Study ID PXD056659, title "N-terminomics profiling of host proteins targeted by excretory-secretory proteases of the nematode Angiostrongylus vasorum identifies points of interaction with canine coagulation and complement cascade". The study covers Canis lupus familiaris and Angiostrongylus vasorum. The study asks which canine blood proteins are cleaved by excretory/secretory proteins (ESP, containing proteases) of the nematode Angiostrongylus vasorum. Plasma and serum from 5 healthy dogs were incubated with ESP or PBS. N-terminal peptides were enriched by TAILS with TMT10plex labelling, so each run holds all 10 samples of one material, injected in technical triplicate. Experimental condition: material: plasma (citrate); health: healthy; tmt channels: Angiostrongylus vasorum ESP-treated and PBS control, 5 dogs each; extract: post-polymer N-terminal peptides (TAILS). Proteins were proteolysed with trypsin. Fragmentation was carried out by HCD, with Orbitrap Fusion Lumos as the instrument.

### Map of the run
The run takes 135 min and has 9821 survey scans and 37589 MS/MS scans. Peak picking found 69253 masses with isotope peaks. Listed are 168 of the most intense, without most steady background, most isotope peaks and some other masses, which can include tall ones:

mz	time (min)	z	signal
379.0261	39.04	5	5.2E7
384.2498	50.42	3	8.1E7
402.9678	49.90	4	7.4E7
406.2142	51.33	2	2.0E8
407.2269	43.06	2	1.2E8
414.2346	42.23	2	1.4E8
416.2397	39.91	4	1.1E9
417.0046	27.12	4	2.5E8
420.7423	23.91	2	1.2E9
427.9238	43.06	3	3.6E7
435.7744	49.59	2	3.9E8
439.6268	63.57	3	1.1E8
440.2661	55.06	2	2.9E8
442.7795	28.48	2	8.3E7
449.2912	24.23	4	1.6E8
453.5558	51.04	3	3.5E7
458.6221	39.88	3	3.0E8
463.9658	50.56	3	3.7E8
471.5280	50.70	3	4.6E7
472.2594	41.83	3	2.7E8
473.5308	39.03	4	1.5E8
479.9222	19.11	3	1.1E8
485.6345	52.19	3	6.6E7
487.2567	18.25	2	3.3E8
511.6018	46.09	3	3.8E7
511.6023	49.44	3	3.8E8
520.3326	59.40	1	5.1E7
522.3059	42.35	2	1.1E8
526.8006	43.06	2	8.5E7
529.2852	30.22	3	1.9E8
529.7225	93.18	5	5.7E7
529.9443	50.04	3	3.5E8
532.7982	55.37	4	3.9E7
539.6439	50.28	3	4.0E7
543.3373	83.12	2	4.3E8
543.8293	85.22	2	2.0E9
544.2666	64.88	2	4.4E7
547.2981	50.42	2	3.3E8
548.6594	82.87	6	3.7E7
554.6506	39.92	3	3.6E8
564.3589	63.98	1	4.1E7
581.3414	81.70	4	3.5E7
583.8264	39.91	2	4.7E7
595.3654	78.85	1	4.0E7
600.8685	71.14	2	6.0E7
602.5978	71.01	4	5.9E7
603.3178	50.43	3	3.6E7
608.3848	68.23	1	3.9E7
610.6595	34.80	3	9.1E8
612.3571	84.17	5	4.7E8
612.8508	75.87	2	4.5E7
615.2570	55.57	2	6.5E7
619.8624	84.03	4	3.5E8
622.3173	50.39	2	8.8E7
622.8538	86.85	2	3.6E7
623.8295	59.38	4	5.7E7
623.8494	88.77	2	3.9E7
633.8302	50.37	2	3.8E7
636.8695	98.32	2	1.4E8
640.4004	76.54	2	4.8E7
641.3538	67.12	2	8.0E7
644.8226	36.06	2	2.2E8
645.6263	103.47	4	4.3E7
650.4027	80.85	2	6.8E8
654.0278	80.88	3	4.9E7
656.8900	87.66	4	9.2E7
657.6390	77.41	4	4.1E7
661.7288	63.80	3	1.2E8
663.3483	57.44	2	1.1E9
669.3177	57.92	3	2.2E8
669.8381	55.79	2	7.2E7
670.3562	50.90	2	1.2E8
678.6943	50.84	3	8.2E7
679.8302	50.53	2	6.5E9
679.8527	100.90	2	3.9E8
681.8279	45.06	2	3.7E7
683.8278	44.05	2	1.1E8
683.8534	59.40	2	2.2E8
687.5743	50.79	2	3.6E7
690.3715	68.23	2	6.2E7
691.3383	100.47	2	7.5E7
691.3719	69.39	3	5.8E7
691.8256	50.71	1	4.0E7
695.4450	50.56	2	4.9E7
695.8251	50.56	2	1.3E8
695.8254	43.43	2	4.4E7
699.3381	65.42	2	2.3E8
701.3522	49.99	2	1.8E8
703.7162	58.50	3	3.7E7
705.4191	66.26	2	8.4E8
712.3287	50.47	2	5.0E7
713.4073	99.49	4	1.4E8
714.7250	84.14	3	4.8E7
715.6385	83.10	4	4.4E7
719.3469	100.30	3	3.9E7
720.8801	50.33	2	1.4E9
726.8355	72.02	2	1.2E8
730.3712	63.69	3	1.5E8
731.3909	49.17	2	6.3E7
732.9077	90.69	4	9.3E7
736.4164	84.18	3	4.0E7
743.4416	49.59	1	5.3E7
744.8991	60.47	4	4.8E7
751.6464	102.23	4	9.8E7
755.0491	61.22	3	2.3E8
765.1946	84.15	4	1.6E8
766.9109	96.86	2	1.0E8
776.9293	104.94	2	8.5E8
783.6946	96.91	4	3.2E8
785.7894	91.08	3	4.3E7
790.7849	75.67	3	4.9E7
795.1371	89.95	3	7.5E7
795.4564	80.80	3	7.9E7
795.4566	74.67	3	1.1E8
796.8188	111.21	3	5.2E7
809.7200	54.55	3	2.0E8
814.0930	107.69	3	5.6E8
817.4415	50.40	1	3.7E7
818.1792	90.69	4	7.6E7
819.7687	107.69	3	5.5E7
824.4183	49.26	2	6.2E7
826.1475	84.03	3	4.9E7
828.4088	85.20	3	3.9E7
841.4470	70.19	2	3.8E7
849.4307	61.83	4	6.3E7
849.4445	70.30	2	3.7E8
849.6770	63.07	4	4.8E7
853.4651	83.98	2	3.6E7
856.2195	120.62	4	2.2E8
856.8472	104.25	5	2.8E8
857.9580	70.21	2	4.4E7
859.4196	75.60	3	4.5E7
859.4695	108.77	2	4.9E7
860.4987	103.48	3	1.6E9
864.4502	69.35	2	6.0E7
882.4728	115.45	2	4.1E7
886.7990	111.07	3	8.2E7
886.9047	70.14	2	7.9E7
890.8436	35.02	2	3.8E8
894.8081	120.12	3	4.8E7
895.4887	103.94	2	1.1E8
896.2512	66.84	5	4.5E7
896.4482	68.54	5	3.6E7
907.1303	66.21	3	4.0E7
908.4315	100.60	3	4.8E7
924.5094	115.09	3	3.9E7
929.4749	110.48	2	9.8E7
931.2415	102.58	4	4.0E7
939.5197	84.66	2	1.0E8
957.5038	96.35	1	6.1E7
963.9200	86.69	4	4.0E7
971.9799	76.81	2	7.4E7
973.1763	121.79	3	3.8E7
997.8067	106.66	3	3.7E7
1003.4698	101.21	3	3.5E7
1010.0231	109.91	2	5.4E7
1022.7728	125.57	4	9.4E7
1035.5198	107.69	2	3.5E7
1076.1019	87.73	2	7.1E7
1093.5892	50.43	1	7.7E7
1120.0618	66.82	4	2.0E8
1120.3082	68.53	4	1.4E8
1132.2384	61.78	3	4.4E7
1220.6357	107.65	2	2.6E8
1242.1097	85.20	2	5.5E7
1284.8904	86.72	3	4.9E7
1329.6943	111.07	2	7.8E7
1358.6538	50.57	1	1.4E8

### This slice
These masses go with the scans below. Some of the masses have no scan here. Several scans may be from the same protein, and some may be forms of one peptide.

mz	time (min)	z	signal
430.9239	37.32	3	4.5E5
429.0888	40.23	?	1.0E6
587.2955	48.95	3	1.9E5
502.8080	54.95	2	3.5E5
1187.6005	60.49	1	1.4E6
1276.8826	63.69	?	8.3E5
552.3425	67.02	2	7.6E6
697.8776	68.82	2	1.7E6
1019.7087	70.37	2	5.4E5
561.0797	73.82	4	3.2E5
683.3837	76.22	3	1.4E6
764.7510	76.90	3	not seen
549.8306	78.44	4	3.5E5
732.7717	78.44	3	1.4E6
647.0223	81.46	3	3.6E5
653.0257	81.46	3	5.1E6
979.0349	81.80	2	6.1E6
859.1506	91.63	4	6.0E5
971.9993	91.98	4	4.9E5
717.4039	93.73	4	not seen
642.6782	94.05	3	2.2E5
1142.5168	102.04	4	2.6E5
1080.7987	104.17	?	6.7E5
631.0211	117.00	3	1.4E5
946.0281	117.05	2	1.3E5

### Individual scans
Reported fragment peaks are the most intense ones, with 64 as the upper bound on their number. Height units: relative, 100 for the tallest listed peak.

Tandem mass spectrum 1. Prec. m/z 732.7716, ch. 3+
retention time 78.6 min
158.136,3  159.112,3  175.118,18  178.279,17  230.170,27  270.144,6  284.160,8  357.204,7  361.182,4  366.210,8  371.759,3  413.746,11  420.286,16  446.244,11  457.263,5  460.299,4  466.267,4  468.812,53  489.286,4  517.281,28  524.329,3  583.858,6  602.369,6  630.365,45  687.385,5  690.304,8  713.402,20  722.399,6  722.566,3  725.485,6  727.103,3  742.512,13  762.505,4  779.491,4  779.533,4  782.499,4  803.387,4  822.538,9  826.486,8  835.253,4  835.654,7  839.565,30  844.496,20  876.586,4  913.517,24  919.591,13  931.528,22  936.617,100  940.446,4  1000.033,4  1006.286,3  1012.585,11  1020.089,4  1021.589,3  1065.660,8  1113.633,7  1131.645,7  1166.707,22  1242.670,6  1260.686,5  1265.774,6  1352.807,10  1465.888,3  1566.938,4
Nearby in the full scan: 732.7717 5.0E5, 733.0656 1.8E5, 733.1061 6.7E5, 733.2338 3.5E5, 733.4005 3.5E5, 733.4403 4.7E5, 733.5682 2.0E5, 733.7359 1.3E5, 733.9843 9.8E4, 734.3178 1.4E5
Fragment annotation:
m/z 175.118: y1 +R
m/z 742.512: y4 +PK[+229.1629]I
m/z 371.759: y4++
m/z 839.565: y5 +P
m/z 420.286: y5++
m/z 936.617: y6 +P
m/z 468.812: y6++
m/z 1065.660: y7 +E
m/z 1166.707: y8 +T
m/z 583.858: y8++
m/z 1265.774: y9 +V
m/z 1352.807: y10 +S
m/z 1465.888: y11 +L
m/z 1566.938: y12 +T
m/z 446.244: b2 +[+229.1629]-SE
m/z 517.281: b3 +A
m/z 630.365: b4 +I
m/z 844.496: b6 +TL
m/z 931.528: b7 +S
m/z 1131.645: b9 +VT
m/z 1260.686: b10 +E
m/z 725.485: y4-NH3
m/z 822.538: y5-NH3
m/z 919.591: y6-NH3
m/z 460.299: y6-NH3++
m/z 524.329: y7-H2O++
m/z 713.402: b5-H2O
m/z 826.486: b6-H2O
m/z 913.517: b7-H2O
m/z 1012.585: b8-H2O
m/z 1113.633: b9-H2O
m/z 1242.670: b10-H2O
m/z 489.286: a3
m/z 602.369: a4
m/z 762.505: int(PPPK[+229.1629]I)
m/z 230.170: tag ion
Possible peptides:
- [+229.1629]-SEAITLSVTEPPPK[+229.1629]IR (prob. 99%)

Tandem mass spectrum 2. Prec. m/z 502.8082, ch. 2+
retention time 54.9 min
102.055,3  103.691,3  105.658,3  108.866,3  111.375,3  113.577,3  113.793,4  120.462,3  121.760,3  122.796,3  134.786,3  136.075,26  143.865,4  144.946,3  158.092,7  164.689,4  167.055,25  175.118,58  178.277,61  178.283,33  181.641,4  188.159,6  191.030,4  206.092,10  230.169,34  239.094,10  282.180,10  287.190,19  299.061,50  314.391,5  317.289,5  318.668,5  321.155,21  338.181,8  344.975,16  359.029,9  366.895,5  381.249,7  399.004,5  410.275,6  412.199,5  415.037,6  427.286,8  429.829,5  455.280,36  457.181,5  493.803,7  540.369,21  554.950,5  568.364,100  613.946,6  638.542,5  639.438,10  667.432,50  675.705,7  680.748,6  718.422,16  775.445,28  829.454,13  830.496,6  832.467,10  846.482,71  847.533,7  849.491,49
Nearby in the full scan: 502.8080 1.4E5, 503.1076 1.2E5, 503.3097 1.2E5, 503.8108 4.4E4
Fragment annotation:
m/z 175.118: y1 +R
m/z 338.181: y2 +Y
m/z 718.422: y6
m/z 287.190: b1 +[+229.1629]-G
m/z 455.280: b3 +PA
m/z 568.364: b4 +L
m/z 667.432: b5 +V
m/z 830.496: b6 +Y
m/z 158.092: y1-NH3
m/z 321.155: y2-NH3
m/z 427.286: a3
m/z 540.369: a4
m/z 639.438: a5
m/z 493.803: precursor-H2O++
m/z 282.180: int(PAL)
m/z 381.249: int(PALV)
m/z 136.075: imm(Y)
m/z 230.169: tag ion
Possible peptides:
- [+229.1629]-GPALVYR (prob. 90%)

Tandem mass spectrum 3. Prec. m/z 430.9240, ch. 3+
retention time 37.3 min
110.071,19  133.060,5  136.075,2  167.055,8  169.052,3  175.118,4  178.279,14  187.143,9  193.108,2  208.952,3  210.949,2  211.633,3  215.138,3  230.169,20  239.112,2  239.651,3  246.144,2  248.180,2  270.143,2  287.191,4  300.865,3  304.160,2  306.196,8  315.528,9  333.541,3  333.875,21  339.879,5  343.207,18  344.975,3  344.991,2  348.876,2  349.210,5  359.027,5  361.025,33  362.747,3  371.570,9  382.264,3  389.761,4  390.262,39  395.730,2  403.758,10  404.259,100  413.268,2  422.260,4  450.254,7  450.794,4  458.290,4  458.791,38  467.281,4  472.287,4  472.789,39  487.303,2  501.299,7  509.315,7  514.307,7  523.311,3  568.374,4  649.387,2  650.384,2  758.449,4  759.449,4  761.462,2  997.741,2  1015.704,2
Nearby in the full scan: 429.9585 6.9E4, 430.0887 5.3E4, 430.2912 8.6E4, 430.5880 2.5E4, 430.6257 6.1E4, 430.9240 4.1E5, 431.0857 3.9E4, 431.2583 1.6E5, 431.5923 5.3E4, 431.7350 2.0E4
Fragment annotation:
m/z 133.060: y1 +N
m/z 246.144: y2 +L
m/z 287.191: b1 +[+229.1629]-G
m/z 450.254: b2 +Y
m/z 404.259: b3++ +K[+229.1629]
m/z 472.789: b4++ +H
m/z 523.311: b5++ +T
m/z 514.307: b5-H2O++
m/z 422.260: a2
m/z 110.071: imm(H)
m/z 136.075: imm(Y)
m/z 230.169: tag ion
Possible peptides:
- [+229.1629]-GYK[+229.1629]HTLN (prob. 95%)

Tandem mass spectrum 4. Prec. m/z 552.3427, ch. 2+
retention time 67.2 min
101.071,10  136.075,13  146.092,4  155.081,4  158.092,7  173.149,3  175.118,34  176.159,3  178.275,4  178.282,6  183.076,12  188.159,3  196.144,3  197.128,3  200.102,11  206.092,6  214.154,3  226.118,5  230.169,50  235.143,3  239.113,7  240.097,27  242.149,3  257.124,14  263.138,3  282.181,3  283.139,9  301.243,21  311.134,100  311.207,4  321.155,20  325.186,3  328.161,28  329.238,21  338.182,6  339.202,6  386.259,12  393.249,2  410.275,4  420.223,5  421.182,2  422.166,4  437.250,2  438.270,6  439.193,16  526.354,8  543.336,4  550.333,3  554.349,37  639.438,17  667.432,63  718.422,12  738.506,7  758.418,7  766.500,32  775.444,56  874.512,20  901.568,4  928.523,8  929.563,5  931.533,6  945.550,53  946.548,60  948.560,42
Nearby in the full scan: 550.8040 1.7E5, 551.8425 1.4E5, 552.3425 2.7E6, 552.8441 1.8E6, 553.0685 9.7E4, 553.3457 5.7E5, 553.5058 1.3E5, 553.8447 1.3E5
Against scan 2, the neutral mass is about 99.07 Da heavier. Shared peaks include scan 2's y1, y2 and y6. Moved by the same mass: scan 2's b1 to 386.259 (b2 here), b3 to 554.349 (b4 here), b4 to 667.432 (b5 here), b5 to 766.500 (b6 here), b6 to 929.563 (b7 here).
Fragment annotation:
m/z 175.118: y1 +R
m/z 338.182: y2 +Y
m/z 437.250: y3 +V
m/z 550.333: y4 +L
m/z 718.422: y6 +PA
m/z 775.444: y7 +G
m/z 329.238: b1 +[+229.1629]-V
m/z 386.259: b2 +G
m/z 554.349: b4 +PA
m/z 667.432: b5 +L
m/z 766.500: b6 +V
m/z 929.563: b7 +Y
m/z 158.092: y1-NH3
m/z 321.155: y2-NH3
m/z 420.223: y3-NH3
m/z 758.418: y7-NH3
m/z 301.243: a1
m/z 526.354: a4
m/z 639.438: a5
m/z 738.506: a6
m/z 901.568: a7
m/z 543.336: precursor-H2O++
m/z 226.118: int(GPA)
m/z 282.181: int(PAL)
m/z 339.202: int(GPAL)
m/z 136.075: imm(Y)
m/z 230.169: tag ion
Possible peptides:
- [+229.1629]-VGPALVYR (prob. 99%)

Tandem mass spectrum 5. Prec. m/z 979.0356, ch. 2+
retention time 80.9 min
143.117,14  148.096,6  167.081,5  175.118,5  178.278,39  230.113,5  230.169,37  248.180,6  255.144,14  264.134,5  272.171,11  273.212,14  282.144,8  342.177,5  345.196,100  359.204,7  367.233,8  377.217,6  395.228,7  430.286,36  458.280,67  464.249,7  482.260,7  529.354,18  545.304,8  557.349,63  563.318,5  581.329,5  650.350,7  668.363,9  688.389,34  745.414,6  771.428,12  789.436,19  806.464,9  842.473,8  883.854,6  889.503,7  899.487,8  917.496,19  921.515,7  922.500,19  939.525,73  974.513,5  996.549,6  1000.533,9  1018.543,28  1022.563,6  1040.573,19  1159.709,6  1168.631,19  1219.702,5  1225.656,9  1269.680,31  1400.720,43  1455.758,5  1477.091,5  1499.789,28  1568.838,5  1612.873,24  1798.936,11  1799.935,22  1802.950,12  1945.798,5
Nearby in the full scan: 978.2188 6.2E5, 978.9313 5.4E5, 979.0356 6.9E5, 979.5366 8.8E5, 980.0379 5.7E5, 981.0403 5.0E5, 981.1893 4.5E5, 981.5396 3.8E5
Fragment annotation:
m/z 175.118: y1 +R
m/z 272.171: y2 +P
m/z 359.204: y3 +S
m/z 545.304: y5 +SV
m/z 745.414: y7 +SL
m/z 842.473: y8 +P
m/z 939.525: y9 +P
m/z 1040.573: y10 +T
m/z 1168.631: y11 +Q
m/z 1269.680: y12 +T
m/z 1400.720: y13 +M
m/z 1612.873: y15 +IV
m/z 345.196: b1 +[+229.1629]-D
m/z 458.280: b2 +I
m/z 557.349: b3 +V
m/z 688.389: b4 +M
m/z 789.436: b5 +T
m/z 917.496: b6 +Q
m/z 1018.543: b7 +T
m/z 1499.789: b12
m/z 255.144: y2-NH3
m/z 342.177: y3-NH3
m/z 921.515: y9-H2O
m/z 922.500: y9-NH3
m/z 1022.563: y10-H2O
m/z 771.428: b5-H2O
m/z 899.487: b6-H2O
m/z 1000.533: b7-H2O
m/z 430.286: a2
m/z 529.354: a3
m/z 889.503: a6
m/z 230.113: int(TQ)
m/z 264.134: int(PPS-H2O)
m/z 282.144: int(PPS)
m/z 395.228: int(PPSL)
m/z 482.260: int(PPSLS)
m/z 581.329: int(PPSLSV)
m/z 230.169: tag ion
Possible peptides:
- [+229.1629]-DIVMTQTPPSLSVSPR (prob. 99%)

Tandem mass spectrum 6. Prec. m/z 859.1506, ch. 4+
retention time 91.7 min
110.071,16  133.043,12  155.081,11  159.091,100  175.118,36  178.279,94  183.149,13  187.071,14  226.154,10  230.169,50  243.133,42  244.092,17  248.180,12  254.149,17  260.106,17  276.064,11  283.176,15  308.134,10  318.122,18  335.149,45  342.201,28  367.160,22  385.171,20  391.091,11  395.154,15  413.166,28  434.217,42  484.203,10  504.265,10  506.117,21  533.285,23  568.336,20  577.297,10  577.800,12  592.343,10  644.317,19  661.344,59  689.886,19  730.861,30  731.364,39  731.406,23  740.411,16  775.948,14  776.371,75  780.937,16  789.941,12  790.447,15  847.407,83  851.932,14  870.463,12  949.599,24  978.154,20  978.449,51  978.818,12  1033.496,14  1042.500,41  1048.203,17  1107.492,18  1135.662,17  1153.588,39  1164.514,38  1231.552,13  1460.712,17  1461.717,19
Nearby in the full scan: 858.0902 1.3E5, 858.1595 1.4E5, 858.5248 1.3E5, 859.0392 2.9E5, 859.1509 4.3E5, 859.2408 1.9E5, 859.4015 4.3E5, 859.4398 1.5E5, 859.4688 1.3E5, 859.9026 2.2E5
Fragment annotation:
m/z 175.118: y1 +R
m/z 335.149: y2 +C[+57.0215]
m/z 434.217: y3 +V
m/z 533.285: y4 +V
m/z 661.344: y5 +Q
m/z 776.371: y6 +D
m/z 847.407: y7 +A
m/z 978.449: y8 +M
m/z 1107.492: y9 +E
m/z 1164.514: y10 +G
m/z 243.133: b2 +LE
m/z 342.201: b3 +V
m/z 592.343: b5 +LH
m/z 949.599: b6 +K[+229.1629]
m/z 1135.662: b8 +GE
m/z 568.336: b8++
m/z 689.886: b10++ +WG
m/z 740.411: b11++ +T
m/z 789.941: b12++ +V
m/z 1042.500: b16++
m/z 318.122: y2-NH3
m/z 644.317: y5-NH3
m/z 731.406: b11-H2O++
m/z 780.937: b12-H2O++
m/z 1033.496: b16-H2O++
m/z 187.071: int(GE)
m/z 244.092: int(DQ)
m/z 260.106: int(VC[+57.0215])
m/z 276.064: int(C[+57.0215]D)
m/z 391.091: int(C[+57.0215]DD)
m/z 506.117: int(C[+57.0215]DDD)
m/z 110.071: imm(H)
m/z 133.043: imm(C(cam))
m/z 159.091: imm(W)
m/z 230.169: tag ion
m/z 790.447: b12++ isotope
Possible peptides:
- LEVLHK[+229.1629]GEWGTVC[+57.0215]DDDWGEMADQVVC[+57.0215]R (prob. 99%)

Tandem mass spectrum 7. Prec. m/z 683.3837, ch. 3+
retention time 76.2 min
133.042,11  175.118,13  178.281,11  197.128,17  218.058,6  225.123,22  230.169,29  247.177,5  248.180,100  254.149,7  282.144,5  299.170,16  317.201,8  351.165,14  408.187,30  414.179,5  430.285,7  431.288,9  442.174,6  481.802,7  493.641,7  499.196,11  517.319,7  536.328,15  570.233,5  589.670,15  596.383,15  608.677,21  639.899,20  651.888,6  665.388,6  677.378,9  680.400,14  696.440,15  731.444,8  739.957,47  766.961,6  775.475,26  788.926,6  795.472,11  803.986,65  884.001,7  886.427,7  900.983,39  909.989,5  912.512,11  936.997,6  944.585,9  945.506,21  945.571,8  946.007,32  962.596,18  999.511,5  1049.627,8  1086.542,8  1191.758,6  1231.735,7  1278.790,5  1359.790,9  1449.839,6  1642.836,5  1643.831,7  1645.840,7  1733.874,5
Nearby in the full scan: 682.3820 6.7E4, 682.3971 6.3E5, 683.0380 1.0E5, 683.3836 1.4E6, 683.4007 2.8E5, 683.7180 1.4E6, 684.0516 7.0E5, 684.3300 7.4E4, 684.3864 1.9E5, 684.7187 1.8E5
Fragment annotation:
m/z 175.118: y1 +R
m/z 962.596: y6
m/z 481.802: y6++
m/z 1049.627: y7 +S
m/z 886.427: b7
m/z 999.511: b8 +L
m/z 1086.542: b9 +S
m/z 944.585: y6-H2O
m/z 945.571: y6-NH3
m/z 1231.735: y9-H2O
m/z 651.888: y10-H2O++
m/z 1359.790: y11-H2O
m/z 680.400: y11-H2O++
m/z 788.926: y13-H2O++
m/z 677.378: precursor-H2O+++
m/z 133.042: imm(C(cam))
m/z 230.169: tag ion
Possible peptides:
- [+229.1629]-Q[-17.0265]LGC[+57.0215]GASLSPSVK[+229.1629]FR (prob. 35%)

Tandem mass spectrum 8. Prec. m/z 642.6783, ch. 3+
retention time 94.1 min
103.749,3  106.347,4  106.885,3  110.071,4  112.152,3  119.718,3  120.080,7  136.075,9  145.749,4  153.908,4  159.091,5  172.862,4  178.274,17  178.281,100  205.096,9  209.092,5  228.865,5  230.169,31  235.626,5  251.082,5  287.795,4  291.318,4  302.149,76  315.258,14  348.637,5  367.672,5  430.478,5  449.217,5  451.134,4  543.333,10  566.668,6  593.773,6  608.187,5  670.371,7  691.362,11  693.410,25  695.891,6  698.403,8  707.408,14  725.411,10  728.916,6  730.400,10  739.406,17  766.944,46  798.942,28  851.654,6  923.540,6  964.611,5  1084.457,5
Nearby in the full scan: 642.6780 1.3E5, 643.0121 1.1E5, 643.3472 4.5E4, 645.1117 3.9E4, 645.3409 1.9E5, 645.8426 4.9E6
Fragment annotation:
m/z 205.096: y1 +W
m/z 302.149: y2 +P
m/z 449.217: y3 +F
m/z 691.362: b5
m/z 695.891: b10++
m/z 739.406: b11++ +S
m/z 730.400: b11-H2O++
m/z 315.258: a1
m/z 120.080: imm(F)
m/z 159.091: imm(W)
m/z 230.169: tag ion
Possible peptides:
- [+229.1629]-IM[+15.9949]GGSVDAK[+229.1629]GSFPW (prob. 65%)

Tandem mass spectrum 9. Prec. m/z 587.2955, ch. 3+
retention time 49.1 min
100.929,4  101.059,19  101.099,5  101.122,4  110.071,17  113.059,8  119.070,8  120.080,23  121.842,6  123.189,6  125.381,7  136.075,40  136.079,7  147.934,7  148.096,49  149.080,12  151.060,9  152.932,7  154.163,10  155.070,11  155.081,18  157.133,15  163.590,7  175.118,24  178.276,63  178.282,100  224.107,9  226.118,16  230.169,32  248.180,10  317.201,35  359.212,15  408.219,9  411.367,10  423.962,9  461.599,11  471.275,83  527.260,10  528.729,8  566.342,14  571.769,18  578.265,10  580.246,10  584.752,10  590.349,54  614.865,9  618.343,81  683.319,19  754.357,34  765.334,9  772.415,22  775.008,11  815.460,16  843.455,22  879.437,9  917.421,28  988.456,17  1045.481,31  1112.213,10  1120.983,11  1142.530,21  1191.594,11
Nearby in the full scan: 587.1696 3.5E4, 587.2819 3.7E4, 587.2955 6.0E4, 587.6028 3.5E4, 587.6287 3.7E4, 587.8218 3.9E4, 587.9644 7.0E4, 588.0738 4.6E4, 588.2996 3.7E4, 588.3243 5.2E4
Fragment annotation:
m/z 175.118: y1 +R
m/z 683.319: y5
m/z 754.357: y6 +A
m/z 917.421: y7 +Y
m/z 988.456: y8 +A
m/z 1045.481: y9 +G
m/z 1142.530: y10 +P
m/z 571.769: y10++
m/z 317.201: b1 +[+229.1629]-S
m/z 471.275: b3 +PG
m/z 618.343: b4 +F
m/z 772.415: b6 +PG
m/z 843.455: b7 +A
m/z 1191.594: b10 +YAN
m/z 590.349: a4
m/z 815.460: a7
m/z 155.081: int(PG)
m/z 226.118: int(PGA)
m/z 527.260: int(PGFPGA)
m/z 110.071: imm(H)
m/z 120.080: imm(F)
m/z 136.075: imm(Y)
m/z 230.169: tag ion
Possible peptides:
- [+229.1629]-SPGFPGAYANHQER (prob. 99%)

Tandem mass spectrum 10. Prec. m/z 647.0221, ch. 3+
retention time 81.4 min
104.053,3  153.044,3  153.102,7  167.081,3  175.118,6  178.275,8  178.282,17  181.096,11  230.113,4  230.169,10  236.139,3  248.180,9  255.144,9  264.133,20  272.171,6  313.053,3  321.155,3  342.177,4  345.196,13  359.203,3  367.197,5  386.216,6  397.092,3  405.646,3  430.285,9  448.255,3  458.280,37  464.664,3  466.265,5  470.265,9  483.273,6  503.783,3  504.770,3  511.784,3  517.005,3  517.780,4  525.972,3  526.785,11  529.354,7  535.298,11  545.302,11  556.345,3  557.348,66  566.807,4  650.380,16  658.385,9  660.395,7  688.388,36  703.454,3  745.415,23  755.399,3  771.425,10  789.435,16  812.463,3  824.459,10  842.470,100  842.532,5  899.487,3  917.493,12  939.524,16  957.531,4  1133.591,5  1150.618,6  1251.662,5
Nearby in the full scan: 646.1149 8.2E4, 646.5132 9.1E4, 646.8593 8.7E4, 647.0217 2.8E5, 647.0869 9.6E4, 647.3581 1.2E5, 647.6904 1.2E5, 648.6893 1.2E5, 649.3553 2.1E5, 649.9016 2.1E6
Relative to scan 5, this peptide measures about 18.01 Da lighter. The peaks in common include that scan's b6, y1, y2, y3, y5, y7, y8 and y9. Shifted by that mass: that scan's y11 to 1150.618, y12 to 1251.662.
Fragment annotation:
m/z 175.118: y1 +R
m/z 272.171: y2 +P
m/z 359.203: y3 +S
m/z 545.302: y5 +SV
m/z 658.385: y6 +L
m/z 745.415: y7 +S
m/z 842.470: y8 +P
m/z 939.524: y9 +P
m/z 470.265: y9++
m/z 511.784: y10++ +T[-18.0106]
m/z 1150.618: y11 +Q
m/z 1251.662: y12 +T
m/z 345.196: b1 +[+229.1629]-D
m/z 458.280: b2 +I
m/z 557.348: b3 +V
m/z 688.388: b4 +M
m/z 789.435: b5 +T
m/z 917.493: b6 +Q
m/z 255.144: y2-NH3
m/z 342.177: y3-NH3
m/z 824.459: y8-H2O
m/z 1133.591: y11-NH3
m/z 566.807: y11-H2O++
m/z 771.425: b5-H2O
m/z 899.487: b6-H2O
m/z 430.285: a2
m/z 529.354: a3
m/z 660.395: a4
m/z 153.102: int(T[-18.0106]P-CO)
m/z 181.096: int(T[-18.0106]P)
m/z 230.113: int(TQ)
m/z 104.053: imm(M)
m/z 230.169: tag ion
Possible peptides:
- [+229.1629]-DIVMTQT[-18.0106]PPSLSVSPR (prob. 90%)

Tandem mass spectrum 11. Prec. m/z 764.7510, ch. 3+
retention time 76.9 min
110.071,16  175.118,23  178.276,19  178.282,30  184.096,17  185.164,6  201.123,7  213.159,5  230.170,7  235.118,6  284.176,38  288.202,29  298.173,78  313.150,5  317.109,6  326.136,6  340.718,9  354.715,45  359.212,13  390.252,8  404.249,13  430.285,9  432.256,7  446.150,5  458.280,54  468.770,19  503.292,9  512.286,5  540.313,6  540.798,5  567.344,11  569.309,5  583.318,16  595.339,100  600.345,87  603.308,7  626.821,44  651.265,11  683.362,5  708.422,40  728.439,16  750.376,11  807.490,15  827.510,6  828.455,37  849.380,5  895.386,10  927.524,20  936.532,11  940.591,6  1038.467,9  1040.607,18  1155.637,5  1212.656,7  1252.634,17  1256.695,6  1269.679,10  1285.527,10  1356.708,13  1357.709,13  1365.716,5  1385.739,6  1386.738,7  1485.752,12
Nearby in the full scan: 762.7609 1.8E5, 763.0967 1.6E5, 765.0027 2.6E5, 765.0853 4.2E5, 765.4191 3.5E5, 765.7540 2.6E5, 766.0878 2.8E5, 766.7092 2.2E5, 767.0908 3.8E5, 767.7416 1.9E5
Fragment annotation: none made
Possible peptides: unassigned

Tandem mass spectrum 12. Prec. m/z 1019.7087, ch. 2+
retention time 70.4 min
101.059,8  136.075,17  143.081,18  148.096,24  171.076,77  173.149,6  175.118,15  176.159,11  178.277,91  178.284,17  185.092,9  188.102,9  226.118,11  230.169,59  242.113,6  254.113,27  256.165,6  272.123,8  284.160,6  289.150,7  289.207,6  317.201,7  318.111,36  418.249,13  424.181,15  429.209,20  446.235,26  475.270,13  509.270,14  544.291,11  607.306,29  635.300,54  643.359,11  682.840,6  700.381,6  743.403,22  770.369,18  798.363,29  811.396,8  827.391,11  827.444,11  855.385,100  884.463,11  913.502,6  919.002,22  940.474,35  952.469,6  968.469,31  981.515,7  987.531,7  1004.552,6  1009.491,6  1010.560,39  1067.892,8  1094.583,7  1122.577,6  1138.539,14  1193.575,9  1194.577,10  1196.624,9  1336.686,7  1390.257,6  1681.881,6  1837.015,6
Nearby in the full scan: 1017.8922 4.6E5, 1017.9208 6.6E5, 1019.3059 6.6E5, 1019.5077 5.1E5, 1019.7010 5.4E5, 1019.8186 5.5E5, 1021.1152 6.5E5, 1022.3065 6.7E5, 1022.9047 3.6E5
Fragment annotation: none made
Possible peptides: no reliable match

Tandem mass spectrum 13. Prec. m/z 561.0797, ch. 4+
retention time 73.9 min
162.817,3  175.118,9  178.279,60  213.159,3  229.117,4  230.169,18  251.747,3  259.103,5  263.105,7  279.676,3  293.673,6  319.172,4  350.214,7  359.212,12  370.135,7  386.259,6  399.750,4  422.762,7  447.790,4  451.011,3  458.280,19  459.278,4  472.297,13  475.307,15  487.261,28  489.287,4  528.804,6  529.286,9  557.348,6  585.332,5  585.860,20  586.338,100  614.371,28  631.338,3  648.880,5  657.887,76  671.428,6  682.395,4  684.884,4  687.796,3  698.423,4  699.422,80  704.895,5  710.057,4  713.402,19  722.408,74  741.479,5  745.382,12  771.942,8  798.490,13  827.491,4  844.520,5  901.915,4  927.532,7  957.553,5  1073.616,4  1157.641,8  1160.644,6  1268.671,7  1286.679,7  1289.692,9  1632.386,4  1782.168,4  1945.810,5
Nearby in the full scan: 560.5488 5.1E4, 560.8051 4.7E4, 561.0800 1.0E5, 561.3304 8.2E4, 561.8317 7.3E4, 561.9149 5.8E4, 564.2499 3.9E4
Fragment annotation:
m/z 175.118: y1 +R
m/z 927.532: y9
m/z 585.332: y11++ +LE
m/z 359.212: b1 +[+229.1629]-E
m/z 657.887: b8++
m/z 771.942: b10++ +NN
m/z 648.880: b8-H2O++
m/z 230.169: tag ion
Possible peptides:
- [+229.1629]-EGEK[+229.1629]AVLENNLGAAVLR (prob. 30%)

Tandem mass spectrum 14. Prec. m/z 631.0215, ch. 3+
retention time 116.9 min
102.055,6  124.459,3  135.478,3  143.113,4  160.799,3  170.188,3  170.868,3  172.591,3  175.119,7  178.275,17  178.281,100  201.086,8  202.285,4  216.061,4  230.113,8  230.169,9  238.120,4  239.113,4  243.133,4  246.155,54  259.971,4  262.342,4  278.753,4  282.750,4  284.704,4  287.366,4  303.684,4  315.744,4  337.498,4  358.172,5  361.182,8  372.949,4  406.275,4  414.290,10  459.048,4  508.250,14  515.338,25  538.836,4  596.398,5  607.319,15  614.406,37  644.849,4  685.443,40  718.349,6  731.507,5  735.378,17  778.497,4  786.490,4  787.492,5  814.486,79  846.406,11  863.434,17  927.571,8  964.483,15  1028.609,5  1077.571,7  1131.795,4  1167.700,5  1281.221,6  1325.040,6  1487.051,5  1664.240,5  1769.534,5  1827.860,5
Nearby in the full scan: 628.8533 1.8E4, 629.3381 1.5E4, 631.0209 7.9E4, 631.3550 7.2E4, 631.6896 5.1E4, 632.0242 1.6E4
Fragment annotation:
m/z 175.119: y1 +R
m/z 246.155: y2 +A
m/z 361.182: y3 +D
m/z 508.250: y4 +F
m/z 607.319: y5 +V
m/z 735.378: y6 +Q
m/z 863.434: y7 +Q
m/z 964.483: y8 +T
m/z 1077.571: y9 +L
m/z 414.290: b2 +[+229.1629]-AL
m/z 515.338: b3 +T
m/z 614.406: b4 +V
m/z 685.443: b5 +A
m/z 814.486: b6 +E
m/z 927.571: b7 +L
m/z 1028.609: b8 +T
m/z 718.349: y6-NH3
m/z 846.406: y7-NH3
m/z 596.398: b4-H2O
m/z 786.490: a6
m/z 201.086: int(AE)
m/z 230.113: int(TQ)
m/z 243.133: int(EL)
m/z 358.172: int(TQQ)
m/z 102.055: imm(E)
m/z 230.169: tag ion
Possible peptides:
- [+229.1629]-ALTVAELTQQVFDAR (prob. 99%)

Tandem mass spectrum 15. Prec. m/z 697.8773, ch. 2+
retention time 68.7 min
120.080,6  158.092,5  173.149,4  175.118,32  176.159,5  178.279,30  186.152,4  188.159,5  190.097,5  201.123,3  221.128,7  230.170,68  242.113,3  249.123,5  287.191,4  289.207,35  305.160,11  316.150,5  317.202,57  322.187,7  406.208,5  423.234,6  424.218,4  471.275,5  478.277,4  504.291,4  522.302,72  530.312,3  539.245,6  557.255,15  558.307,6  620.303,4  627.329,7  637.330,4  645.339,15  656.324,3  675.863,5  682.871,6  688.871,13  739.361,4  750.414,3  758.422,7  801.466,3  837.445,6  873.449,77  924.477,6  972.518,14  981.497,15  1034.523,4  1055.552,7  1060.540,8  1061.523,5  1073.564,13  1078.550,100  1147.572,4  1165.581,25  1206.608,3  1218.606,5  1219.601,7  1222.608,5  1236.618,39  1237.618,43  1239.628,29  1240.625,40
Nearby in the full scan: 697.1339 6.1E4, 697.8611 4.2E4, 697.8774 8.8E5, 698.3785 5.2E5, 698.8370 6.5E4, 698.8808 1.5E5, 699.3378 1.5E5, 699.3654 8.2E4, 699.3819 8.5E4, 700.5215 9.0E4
Fragment annotation:
m/z 175.118: y1 +R
m/z 322.187: y2 +F
m/z 423.234: y3 +T
m/z 522.302: y4 +V
m/z 637.330: y5 +D
m/z 750.414: y6 +L
m/z 837.445: y7 +S
m/z 924.477: y8 +S
m/z 981.497: y9 +G
m/z 1078.550: y10 +P
m/z 317.202: b1 +[+229.1629]-S
m/z 471.275: b3 +PG
m/z 558.307: b4 +S
m/z 645.339: b5 +S
m/z 758.422: b6 +L
m/z 873.449: b7 +D
m/z 972.518: b8 +V
m/z 1073.564: b9 +T
m/z 158.092: y1-NH3
m/z 305.160: y2-NH3
m/z 406.208: y3-NH3
m/z 504.291: y4-H2O
m/z 620.303: y5-NH3
m/z 1060.540: y10-H2O
m/z 1061.523: y10-NH3
m/z 627.329: b5-H2O
m/z 1055.552: b9-H2O
m/z 289.207: a1
m/z 530.312: a4
m/z 688.871: precursor-H2O++
m/z 201.123: int(SL)
m/z 221.128: int(TF-CO)
m/z 242.113: int(PGS)
m/z 249.123: int(TF)
m/z 316.150: int(SLD)
m/z 557.255: int(PGSSLD)
m/z 120.080: imm(F)
m/z 230.170: tag ion
Possible peptides:
- [+229.1629]-SPGSSLDVTFR (prob. 99%)

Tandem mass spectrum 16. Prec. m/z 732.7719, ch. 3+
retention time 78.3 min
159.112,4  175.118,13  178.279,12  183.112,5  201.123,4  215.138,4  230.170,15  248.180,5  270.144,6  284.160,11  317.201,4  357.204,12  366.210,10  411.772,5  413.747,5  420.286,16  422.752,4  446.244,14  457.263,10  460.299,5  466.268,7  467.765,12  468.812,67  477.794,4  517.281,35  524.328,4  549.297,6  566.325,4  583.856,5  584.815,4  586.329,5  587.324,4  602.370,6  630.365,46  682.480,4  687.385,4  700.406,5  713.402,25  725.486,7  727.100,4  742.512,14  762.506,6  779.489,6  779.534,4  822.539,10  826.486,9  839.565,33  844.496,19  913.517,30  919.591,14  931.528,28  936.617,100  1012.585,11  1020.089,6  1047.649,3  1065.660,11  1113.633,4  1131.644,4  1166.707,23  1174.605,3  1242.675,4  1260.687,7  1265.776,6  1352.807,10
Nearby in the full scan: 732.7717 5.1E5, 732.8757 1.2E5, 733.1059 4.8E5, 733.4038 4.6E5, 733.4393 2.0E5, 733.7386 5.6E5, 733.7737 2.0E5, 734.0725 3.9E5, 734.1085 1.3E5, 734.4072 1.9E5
Same precursor as scan 1 and at about the same time. The peaks in common include that scan's y5++, y6, y6++, y7, y8, y8++, y9 and y10.
Fragment annotation:
m/z 175.118: y1 +R
m/z 742.512: y4 +PK[+229.1629]I
m/z 839.565: y5 +P
m/z 420.286: y5++
m/z 936.617: y6 +P
m/z 468.812: y6++
m/z 1065.660: y7 +E
m/z 1166.707: y8 +T
m/z 583.856: y8++
m/z 1265.776: y9 +V
m/z 1352.807: y10 +S
m/z 317.201: b1 +[+229.1629]-S
m/z 446.244: b2 +E
m/z 517.281: b3 +A
m/z 630.365: b4 +I
m/z 844.496: b6 +TL
m/z 931.528: b7 +S
m/z 1131.644: b9 +VT
m/z 1260.687: b10 +E
m/z 725.486: y4-NH3
m/z 822.539: y5-NH3
m/z 411.772: y5-NH3++
m/z 919.591: y6-NH3
m/z 460.299: y6-NH3++
m/z 1047.649: y7-H2O
m/z 524.328: y7-H2O++
m/z 713.402: b5-H2O
m/z 826.486: b6-H2O
m/z 913.517: b7-H2O
m/z 1012.585: b8-H2O
m/z 1113.633: b9-H2O
m/z 1242.675: b10-H2O
m/z 602.370: a4
m/z 727.100: precursor-NH3+++
m/z 183.112: int(LS-H2O)
m/z 201.123: int(LS)
m/z 215.138: int(IT)
m/z 762.506: int(PPPK[+229.1629]I)
m/z 230.170: tag ion
Possible peptides:
- [+229.1629]-SEAITLSVTEPPPK[+229.1629]IR (prob. 99%)

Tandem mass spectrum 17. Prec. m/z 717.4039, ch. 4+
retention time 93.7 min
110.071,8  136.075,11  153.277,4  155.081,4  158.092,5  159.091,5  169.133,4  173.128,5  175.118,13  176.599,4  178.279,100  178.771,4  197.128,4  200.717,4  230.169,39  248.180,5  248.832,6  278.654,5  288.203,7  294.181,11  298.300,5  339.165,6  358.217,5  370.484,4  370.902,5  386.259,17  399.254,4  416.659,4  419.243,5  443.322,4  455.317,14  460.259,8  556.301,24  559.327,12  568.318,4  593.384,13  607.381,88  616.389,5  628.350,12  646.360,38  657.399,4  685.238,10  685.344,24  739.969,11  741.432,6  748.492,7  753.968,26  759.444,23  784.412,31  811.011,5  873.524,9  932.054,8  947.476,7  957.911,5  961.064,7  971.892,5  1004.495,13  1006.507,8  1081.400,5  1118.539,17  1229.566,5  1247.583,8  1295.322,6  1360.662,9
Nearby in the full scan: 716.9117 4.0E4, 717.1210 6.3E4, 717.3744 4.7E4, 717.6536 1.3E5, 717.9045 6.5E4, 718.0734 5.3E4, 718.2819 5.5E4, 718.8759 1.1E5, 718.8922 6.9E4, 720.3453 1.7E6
Fragment annotation:
m/z 175.118: y1 +R
m/z 288.203: y2 +I
m/z 419.243: y3 +M
m/z 556.301: y4 +H
m/z 278.654: y4++
m/z 685.344: y5 +E
m/z 784.412: y6 +V
m/z 947.476: y7 +Y
m/z 1004.495: y8 +G
m/z 1118.539: y9 +N
m/z 1247.583: y10 +E
m/z 1360.662: y11 +I
m/z 460.259: b2 +[+229.1629]-TE
m/z 559.327: b3 +V
m/z 646.360: b4 +S
m/z 759.444: b5 +L
m/z 607.381: b7++ +PK[+229.1629]
m/z 753.968: b10++ +PPV
m/z 932.054: b13++ +IEN
m/z 158.092: y1-NH3
m/z 1229.566: y10-H2O
m/z 628.350: b4-H2O
m/z 741.432: b5-H2O
m/z 169.133: int(PV-CO)
m/z 197.128: int(PV)
m/z 294.181: int(PPV)
m/z 455.317: int(PK[+229.1629])
m/z 748.492: int(PK[+229.1629]PPV)
m/z 110.071: imm(H)
m/z 136.075: imm(Y)
m/z 230.169: tag ion
Possible peptides:
- [+229.1629]-TEVSLPK[+229.1629]PPVIENGYVEHMIR (prob. 99%)

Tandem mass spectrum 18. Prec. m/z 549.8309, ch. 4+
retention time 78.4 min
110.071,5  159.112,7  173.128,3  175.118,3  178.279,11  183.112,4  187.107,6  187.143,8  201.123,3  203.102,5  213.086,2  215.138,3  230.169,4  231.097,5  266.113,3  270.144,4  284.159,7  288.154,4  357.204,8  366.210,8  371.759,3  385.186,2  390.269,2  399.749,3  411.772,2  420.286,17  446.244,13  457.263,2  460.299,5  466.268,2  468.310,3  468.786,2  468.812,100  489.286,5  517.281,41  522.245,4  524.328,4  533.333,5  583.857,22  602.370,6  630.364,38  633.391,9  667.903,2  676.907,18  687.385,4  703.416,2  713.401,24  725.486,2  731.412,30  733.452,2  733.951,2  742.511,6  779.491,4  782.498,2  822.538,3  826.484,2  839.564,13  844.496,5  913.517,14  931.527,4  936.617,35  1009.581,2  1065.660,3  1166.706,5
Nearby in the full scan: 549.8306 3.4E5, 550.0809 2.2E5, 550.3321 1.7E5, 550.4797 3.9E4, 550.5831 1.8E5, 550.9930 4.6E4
The same neutral mass as scan 16, in a different charge state and at about the same time. Recurring here: scan 16's y4, y5, y5++, y6, y6++, y7, y8 and y8++.
Fragment annotation:
m/z 175.118: y1 +R
m/z 742.511: y4 +PK[+229.1629]I
m/z 371.759: y4++
m/z 839.564: y5 +P
m/z 420.286: y5++
m/z 936.617: y6 +P
m/z 468.812: y6++
m/z 1065.660: y7 +E
m/z 533.333: y7++
m/z 1166.706: y8 +T
m/z 583.857: y8++
m/z 633.391: y9++ +V
m/z 676.907: y10++ +S
m/z 733.452: y11++ +L
m/z 446.244: b2 +[+229.1629]-SE
m/z 517.281: b3 +A
m/z 630.364: b4 +I
m/z 731.412: b5 +T
m/z 844.496: b6 +L
m/z 931.527: b7 +S
m/z 725.486: y4-NH3
m/z 822.538: y5-NH3
m/z 411.772: y5-NH3++
m/z 460.299: y6-NH3++
m/z 524.328: y7-H2O++
m/z 667.903: y10-H2O++
m/z 713.401: b5-H2O
m/z 826.484: b6-H2O
m/z 913.517: b7-H2O
m/z 489.286: a3
m/z 602.370: a4
m/z 703.416: a5
m/z 159.112: int(SV-CO)
m/z 173.128: int(LS-CO)
m/z 183.112: int(LS-H2O)
m/z 187.107: int(SV)
m/z 187.143: int(IT-CO)
m/z 201.123: int(LS)
m/z 203.102: int(TE-CO)
m/z 213.086: int(TE-H2O)
m/z 215.138: int(IT)
m/z 231.097: int(TE)
m/z 270.144: int(SVT-H2O)
m/z 288.154: int(SVT)
m/z 230.169: tag ion
m/z 733.951: y11++ isotope
Possible peptides:
- [+229.1629]-SEAITLSVTEPPPK[+229.1629]IR (prob. 99%)

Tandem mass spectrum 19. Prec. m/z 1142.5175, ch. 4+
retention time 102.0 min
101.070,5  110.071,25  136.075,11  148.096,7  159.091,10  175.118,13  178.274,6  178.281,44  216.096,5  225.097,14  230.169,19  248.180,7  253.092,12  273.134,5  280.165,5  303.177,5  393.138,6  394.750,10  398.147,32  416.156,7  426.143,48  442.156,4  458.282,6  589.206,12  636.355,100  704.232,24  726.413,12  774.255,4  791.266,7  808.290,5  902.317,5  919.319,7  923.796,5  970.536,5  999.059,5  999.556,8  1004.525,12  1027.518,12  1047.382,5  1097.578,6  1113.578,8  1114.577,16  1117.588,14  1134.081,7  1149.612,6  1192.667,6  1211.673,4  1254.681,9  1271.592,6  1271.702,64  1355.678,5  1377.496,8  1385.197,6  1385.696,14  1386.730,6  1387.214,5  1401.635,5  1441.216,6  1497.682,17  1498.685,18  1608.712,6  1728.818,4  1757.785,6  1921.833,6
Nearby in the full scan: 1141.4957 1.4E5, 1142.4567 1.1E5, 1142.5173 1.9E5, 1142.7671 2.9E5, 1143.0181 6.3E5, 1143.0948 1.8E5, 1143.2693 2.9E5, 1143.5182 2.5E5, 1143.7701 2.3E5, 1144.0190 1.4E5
Fragment annotation:
m/z 175.118: y1 +R
m/z 303.177: y2 +Q
m/z 394.750: y4++ +K[+229.1629]Q
m/z 1271.702: y8
m/z 636.355: y8++
m/z 1386.730: y9 +D
m/z 999.059: y14++
m/z 1149.612: y16++ +WD
m/z 426.143: b3 +[+42.0106]-MDH
m/z 589.206: b4 +Y
m/z 704.232: b5 +D
m/z 791.266: b6 +S
m/z 919.319: b7 +Q
m/z 1047.382: b8 +Q
m/z 1377.496: b11 +TND
m/z 1254.681: y8-NH3
m/z 398.147: a3
m/z 216.096: int(SQ)
m/z 225.097: int(DH-CO)
m/z 253.092: int(DH)
m/z 393.138: int(NDY)
m/z 416.156: int(DHY)
m/z 101.070: imm(Q)
m/z 110.071: imm(H)
m/z 136.075: imm(Y)
m/z 159.091: imm(W)
m/z 230.169: tag ion
m/z 999.556: y14++ isotope
Possible peptides:
- [+42.0106]-MDHYDSQQTNDYMQPEEDWDRDLLLDPAWEK[+229.1629]QQR (prob. 90%)

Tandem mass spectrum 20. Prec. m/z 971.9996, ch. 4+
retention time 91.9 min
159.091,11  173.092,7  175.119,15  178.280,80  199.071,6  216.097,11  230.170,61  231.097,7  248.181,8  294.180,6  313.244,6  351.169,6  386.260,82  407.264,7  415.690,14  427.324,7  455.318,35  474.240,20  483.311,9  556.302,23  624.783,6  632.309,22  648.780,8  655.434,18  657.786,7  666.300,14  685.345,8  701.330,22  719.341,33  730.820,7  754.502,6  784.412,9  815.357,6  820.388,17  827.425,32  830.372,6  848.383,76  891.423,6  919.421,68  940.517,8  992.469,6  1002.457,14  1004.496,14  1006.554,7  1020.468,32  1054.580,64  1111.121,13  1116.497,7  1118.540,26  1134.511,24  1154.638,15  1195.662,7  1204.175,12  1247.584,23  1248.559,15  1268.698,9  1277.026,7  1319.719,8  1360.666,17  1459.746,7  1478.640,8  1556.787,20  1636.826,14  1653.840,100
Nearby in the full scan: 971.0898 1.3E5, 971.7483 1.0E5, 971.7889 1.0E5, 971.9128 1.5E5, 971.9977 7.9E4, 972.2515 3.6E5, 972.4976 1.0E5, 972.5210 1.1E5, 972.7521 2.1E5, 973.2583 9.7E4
Relative to scan 17, this peptide measures about 1018.38 Da heavier. The peaks in common include that scan's y1, y4, y5, y6, y8, y9, y10 and y11. Shifted by that mass: that scan's b2 to 1478.640 (b12 here).
Fragment annotation:
m/z 175.119: y1 +R
m/z 556.302: y4 +HMI
m/z 685.345: y5 +E
m/z 784.412: y6 +V
m/z 1004.496: y8 +GY
m/z 1118.540: y9 +N
m/z 1247.584: y10 +E
m/z 1360.666: y11 +I
m/z 1459.746: y12 +V
m/z 1556.787: y13 +P
m/z 1653.840: y14 +P
m/z 827.425: y14++
m/z 1054.580: y16++ +PK[+229.1629]
m/z 1111.121: y17++ +L
m/z 1154.638: y18++ +S
m/z 1204.175: y19++ +V
m/z 1268.698: y20++ +E
m/z 474.240: b2 +[+229.1629]-ED
m/z 632.309: b4 +TG
m/z 719.341: b5 +S
m/z 848.383: b6 +E
m/z 919.421: b7 +A
m/z 1020.468: b8 +T
m/z 1134.511: b9 +N
m/z 1248.559: b10 +N
m/z 1478.640: b12 +TE
m/z 1636.826: y14-NH3
m/z 1195.662: y19-NH3++
m/z 701.330: b5-H2O
m/z 830.372: b6-H2O
m/z 1002.457: b8-H2O
m/z 1116.497: b9-H2O
m/z 820.388: a6
m/z 891.423: a7
m/z 992.469: a8
m/z 173.092: int(AT)
m/z 216.097: int(TN)
m/z 231.097: int(TE)
m/z 294.180: int(PPV)
m/z 407.264: int(PPVI)
m/z 427.324: int(PK[+229.1629]-CO)
m/z 455.318: int(PK[+229.1629])
m/z 655.434: int(SLPK[+229.1629])
m/z 230.170: tag ion
Possible peptides:
- [+229.1629]-EDTGSEATNNTEVSLPK[+229.1629]PPVIENGYVEHMIR (prob. 99%)

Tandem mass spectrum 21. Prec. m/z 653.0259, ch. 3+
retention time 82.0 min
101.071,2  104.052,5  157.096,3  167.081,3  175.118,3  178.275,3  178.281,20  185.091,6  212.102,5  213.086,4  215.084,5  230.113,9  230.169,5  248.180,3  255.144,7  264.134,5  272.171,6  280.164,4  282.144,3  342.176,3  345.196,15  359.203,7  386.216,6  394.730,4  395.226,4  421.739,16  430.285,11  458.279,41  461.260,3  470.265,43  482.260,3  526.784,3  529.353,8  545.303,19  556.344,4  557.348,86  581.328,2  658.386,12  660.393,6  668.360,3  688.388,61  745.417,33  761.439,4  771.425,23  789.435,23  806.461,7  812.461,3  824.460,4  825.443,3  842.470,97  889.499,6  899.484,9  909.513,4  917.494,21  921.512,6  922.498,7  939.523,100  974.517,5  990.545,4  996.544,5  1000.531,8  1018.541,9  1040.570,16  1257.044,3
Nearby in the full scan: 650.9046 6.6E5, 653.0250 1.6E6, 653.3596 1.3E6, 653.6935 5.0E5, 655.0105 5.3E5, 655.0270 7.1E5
Same neutral mass as scan 5, at another charge. Recurring here: that scan's y1, y2, y3, y5, y7, y8, y9 and y10.
Fragment annotation:
m/z 175.118: y1 +R
m/z 272.171: y2 +P
m/z 359.203: y3 +S
m/z 545.303: y5 +SV
m/z 658.386: y6 +L
m/z 745.417: y7 +S
m/z 842.470: y8 +P
m/z 421.739: y8++
m/z 939.523: y9 +P
m/z 470.265: y9++
m/z 1040.570: y10 +T
m/z 345.196: b1 +[+229.1629]-D
m/z 458.279: b2 +I
m/z 557.348: b3 +V
m/z 688.388: b4 +M
m/z 789.435: b5 +T
m/z 917.494: b6 +Q
m/z 1018.541: b7 +T
m/z 255.144: y2-NH3
m/z 342.176: y3-NH3
m/z 824.460: y8-H2O
m/z 825.443: y8-NH3
m/z 921.512: y9-H2O
m/z 922.498: y9-NH3
m/z 461.260: y9-H2O++
m/z 771.425: b5-H2O
m/z 899.484: b6-H2O
m/z 1000.531: b7-H2O
m/z 430.285: a2
m/z 529.353: a3
m/z 660.393: a4
m/z 761.439: a5
m/z 889.499: a6
m/z 990.545: a7
m/z 157.096: int(PS-CO)
m/z 167.081: int(PS-H2O)
m/z 185.091: int(PS)
m/z 212.102: int(TQ-H2O)
m/z 230.113: int(TQ)
m/z 264.134: int(PPS-H2O)
m/z 282.144: int(PPS)
m/z 395.226: int(PPSL)
m/z 482.260: int(PPSLS)
m/z 581.328: int(PPSLSV)
m/z 101.071: imm(Q)
m/z 104.052: imm(M)
m/z 230.169: tag ion
Possible peptides:
- [+229.1629]-DIVMTQTPPSLSVSPR (prob. 98%)

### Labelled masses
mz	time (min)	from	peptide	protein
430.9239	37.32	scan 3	[+229.1629]-GYK[+229.1629]HTLN	AHSG
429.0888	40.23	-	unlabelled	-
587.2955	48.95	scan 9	[+229.1629]-SPGFPGAYANHQER	MASP2
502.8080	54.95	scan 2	[+229.1629]-GPALVYR	AHSG
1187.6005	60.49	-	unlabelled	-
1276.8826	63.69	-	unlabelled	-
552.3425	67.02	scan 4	[+229.1629]-VGPALVYR	AHSG
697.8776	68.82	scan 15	[+229.1629]-SPGSSLDVTFR	MASP2
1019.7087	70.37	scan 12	unlabelled	-
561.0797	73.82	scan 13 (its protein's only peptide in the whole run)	[+229.1629]-EGEK[+229.1629]AVLENNLGAAVLR (only a guess)	MAT2B, if the peptide is right (rests on one peptide)
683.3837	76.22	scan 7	[+229.1629]-Q[-17.0265]LGC[+57.0215]GASLSPSVK[+229.1629]FR (only a guess)	CD5L, if the peptide is right
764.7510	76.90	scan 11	unlabelled	-
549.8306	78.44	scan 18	[+229.1629]-SEAITLSVTEPPPK[+229.1629]IR	Fc receptor like 2 (A0A8C0YZN7)
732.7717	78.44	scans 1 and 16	[+229.1629]-SEAITLSVTEPPPK[+229.1629]IR	Fc receptor like 2 (A0A8C0YZN7)
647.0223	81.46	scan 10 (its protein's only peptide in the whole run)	[+229.1629]-DIVMTQT[-18.0106]PPSLSVSPR	Ig-like domain-containing protein (A0A8C0MNX0) (rests on one peptide)
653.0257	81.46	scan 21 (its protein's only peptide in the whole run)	[+229.1629]-DIVMTQTPPSLSVSPR	Ig-like domain-containing protein (A0A8C0MNX0) (rests on one peptide)
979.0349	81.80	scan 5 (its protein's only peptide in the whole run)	[+229.1629]-DIVMTQTPPSLSVSPR	Ig-like domain-containing protein (A0A8C0MNX0) (rests on one peptide)
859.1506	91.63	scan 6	LEVLHK[+229.1629]GEWGTVC[+57.0215]DDDWGEMADQVVC[+57.0215]R	CD5L
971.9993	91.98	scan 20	[+229.1629]-EDTGSEATNNTEVSLPK[+229.1629]PPVIENGYVEHMIR	HP
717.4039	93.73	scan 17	[+229.1629]-TEVSLPK[+229.1629]PPVIENGYVEHMIR	HP
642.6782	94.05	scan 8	[+229.1629]-IM[+15.9949]GGSVDAK[+229.1629]GSFPW (uncertain)	HP, if the peptide is right
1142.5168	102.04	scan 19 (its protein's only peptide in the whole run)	[+42.0106]-MDHYDSQQTNDYMQPEEDWDRDLLLDPAWEK[+229.1629]QQR	ACTN1 (rests on one peptide)
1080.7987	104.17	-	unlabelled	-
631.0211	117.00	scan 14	[+229.1629]-ALTVAELTQQVFDAR	TUBB1
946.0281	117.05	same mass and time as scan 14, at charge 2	[+229.1629]-ALTVAELTQQVFDAR	TUBB1

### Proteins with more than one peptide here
- Scans 2, 3 and 4: 3 peptides of Alpha-2-HS-glycoprotein (AHSG, A0A8C0P2U0, Canis lupus). These scans cover residues 21-28 and 55-61 of its 365 residues.
- Scans 9 and 15: 2 peptides of Complement C1s subcomponent (MASP2, A0A8C0RNY0, Canis lupus). These scans cover residues 32-45 and 108-118 of its 686 residues.
- Scans 17 and 20: 2 peptides of Haptoglobin (HP, P19006, Canis lupus). These scans cover residues 1-31 of its 329 residues. Scan 8 may belong here too.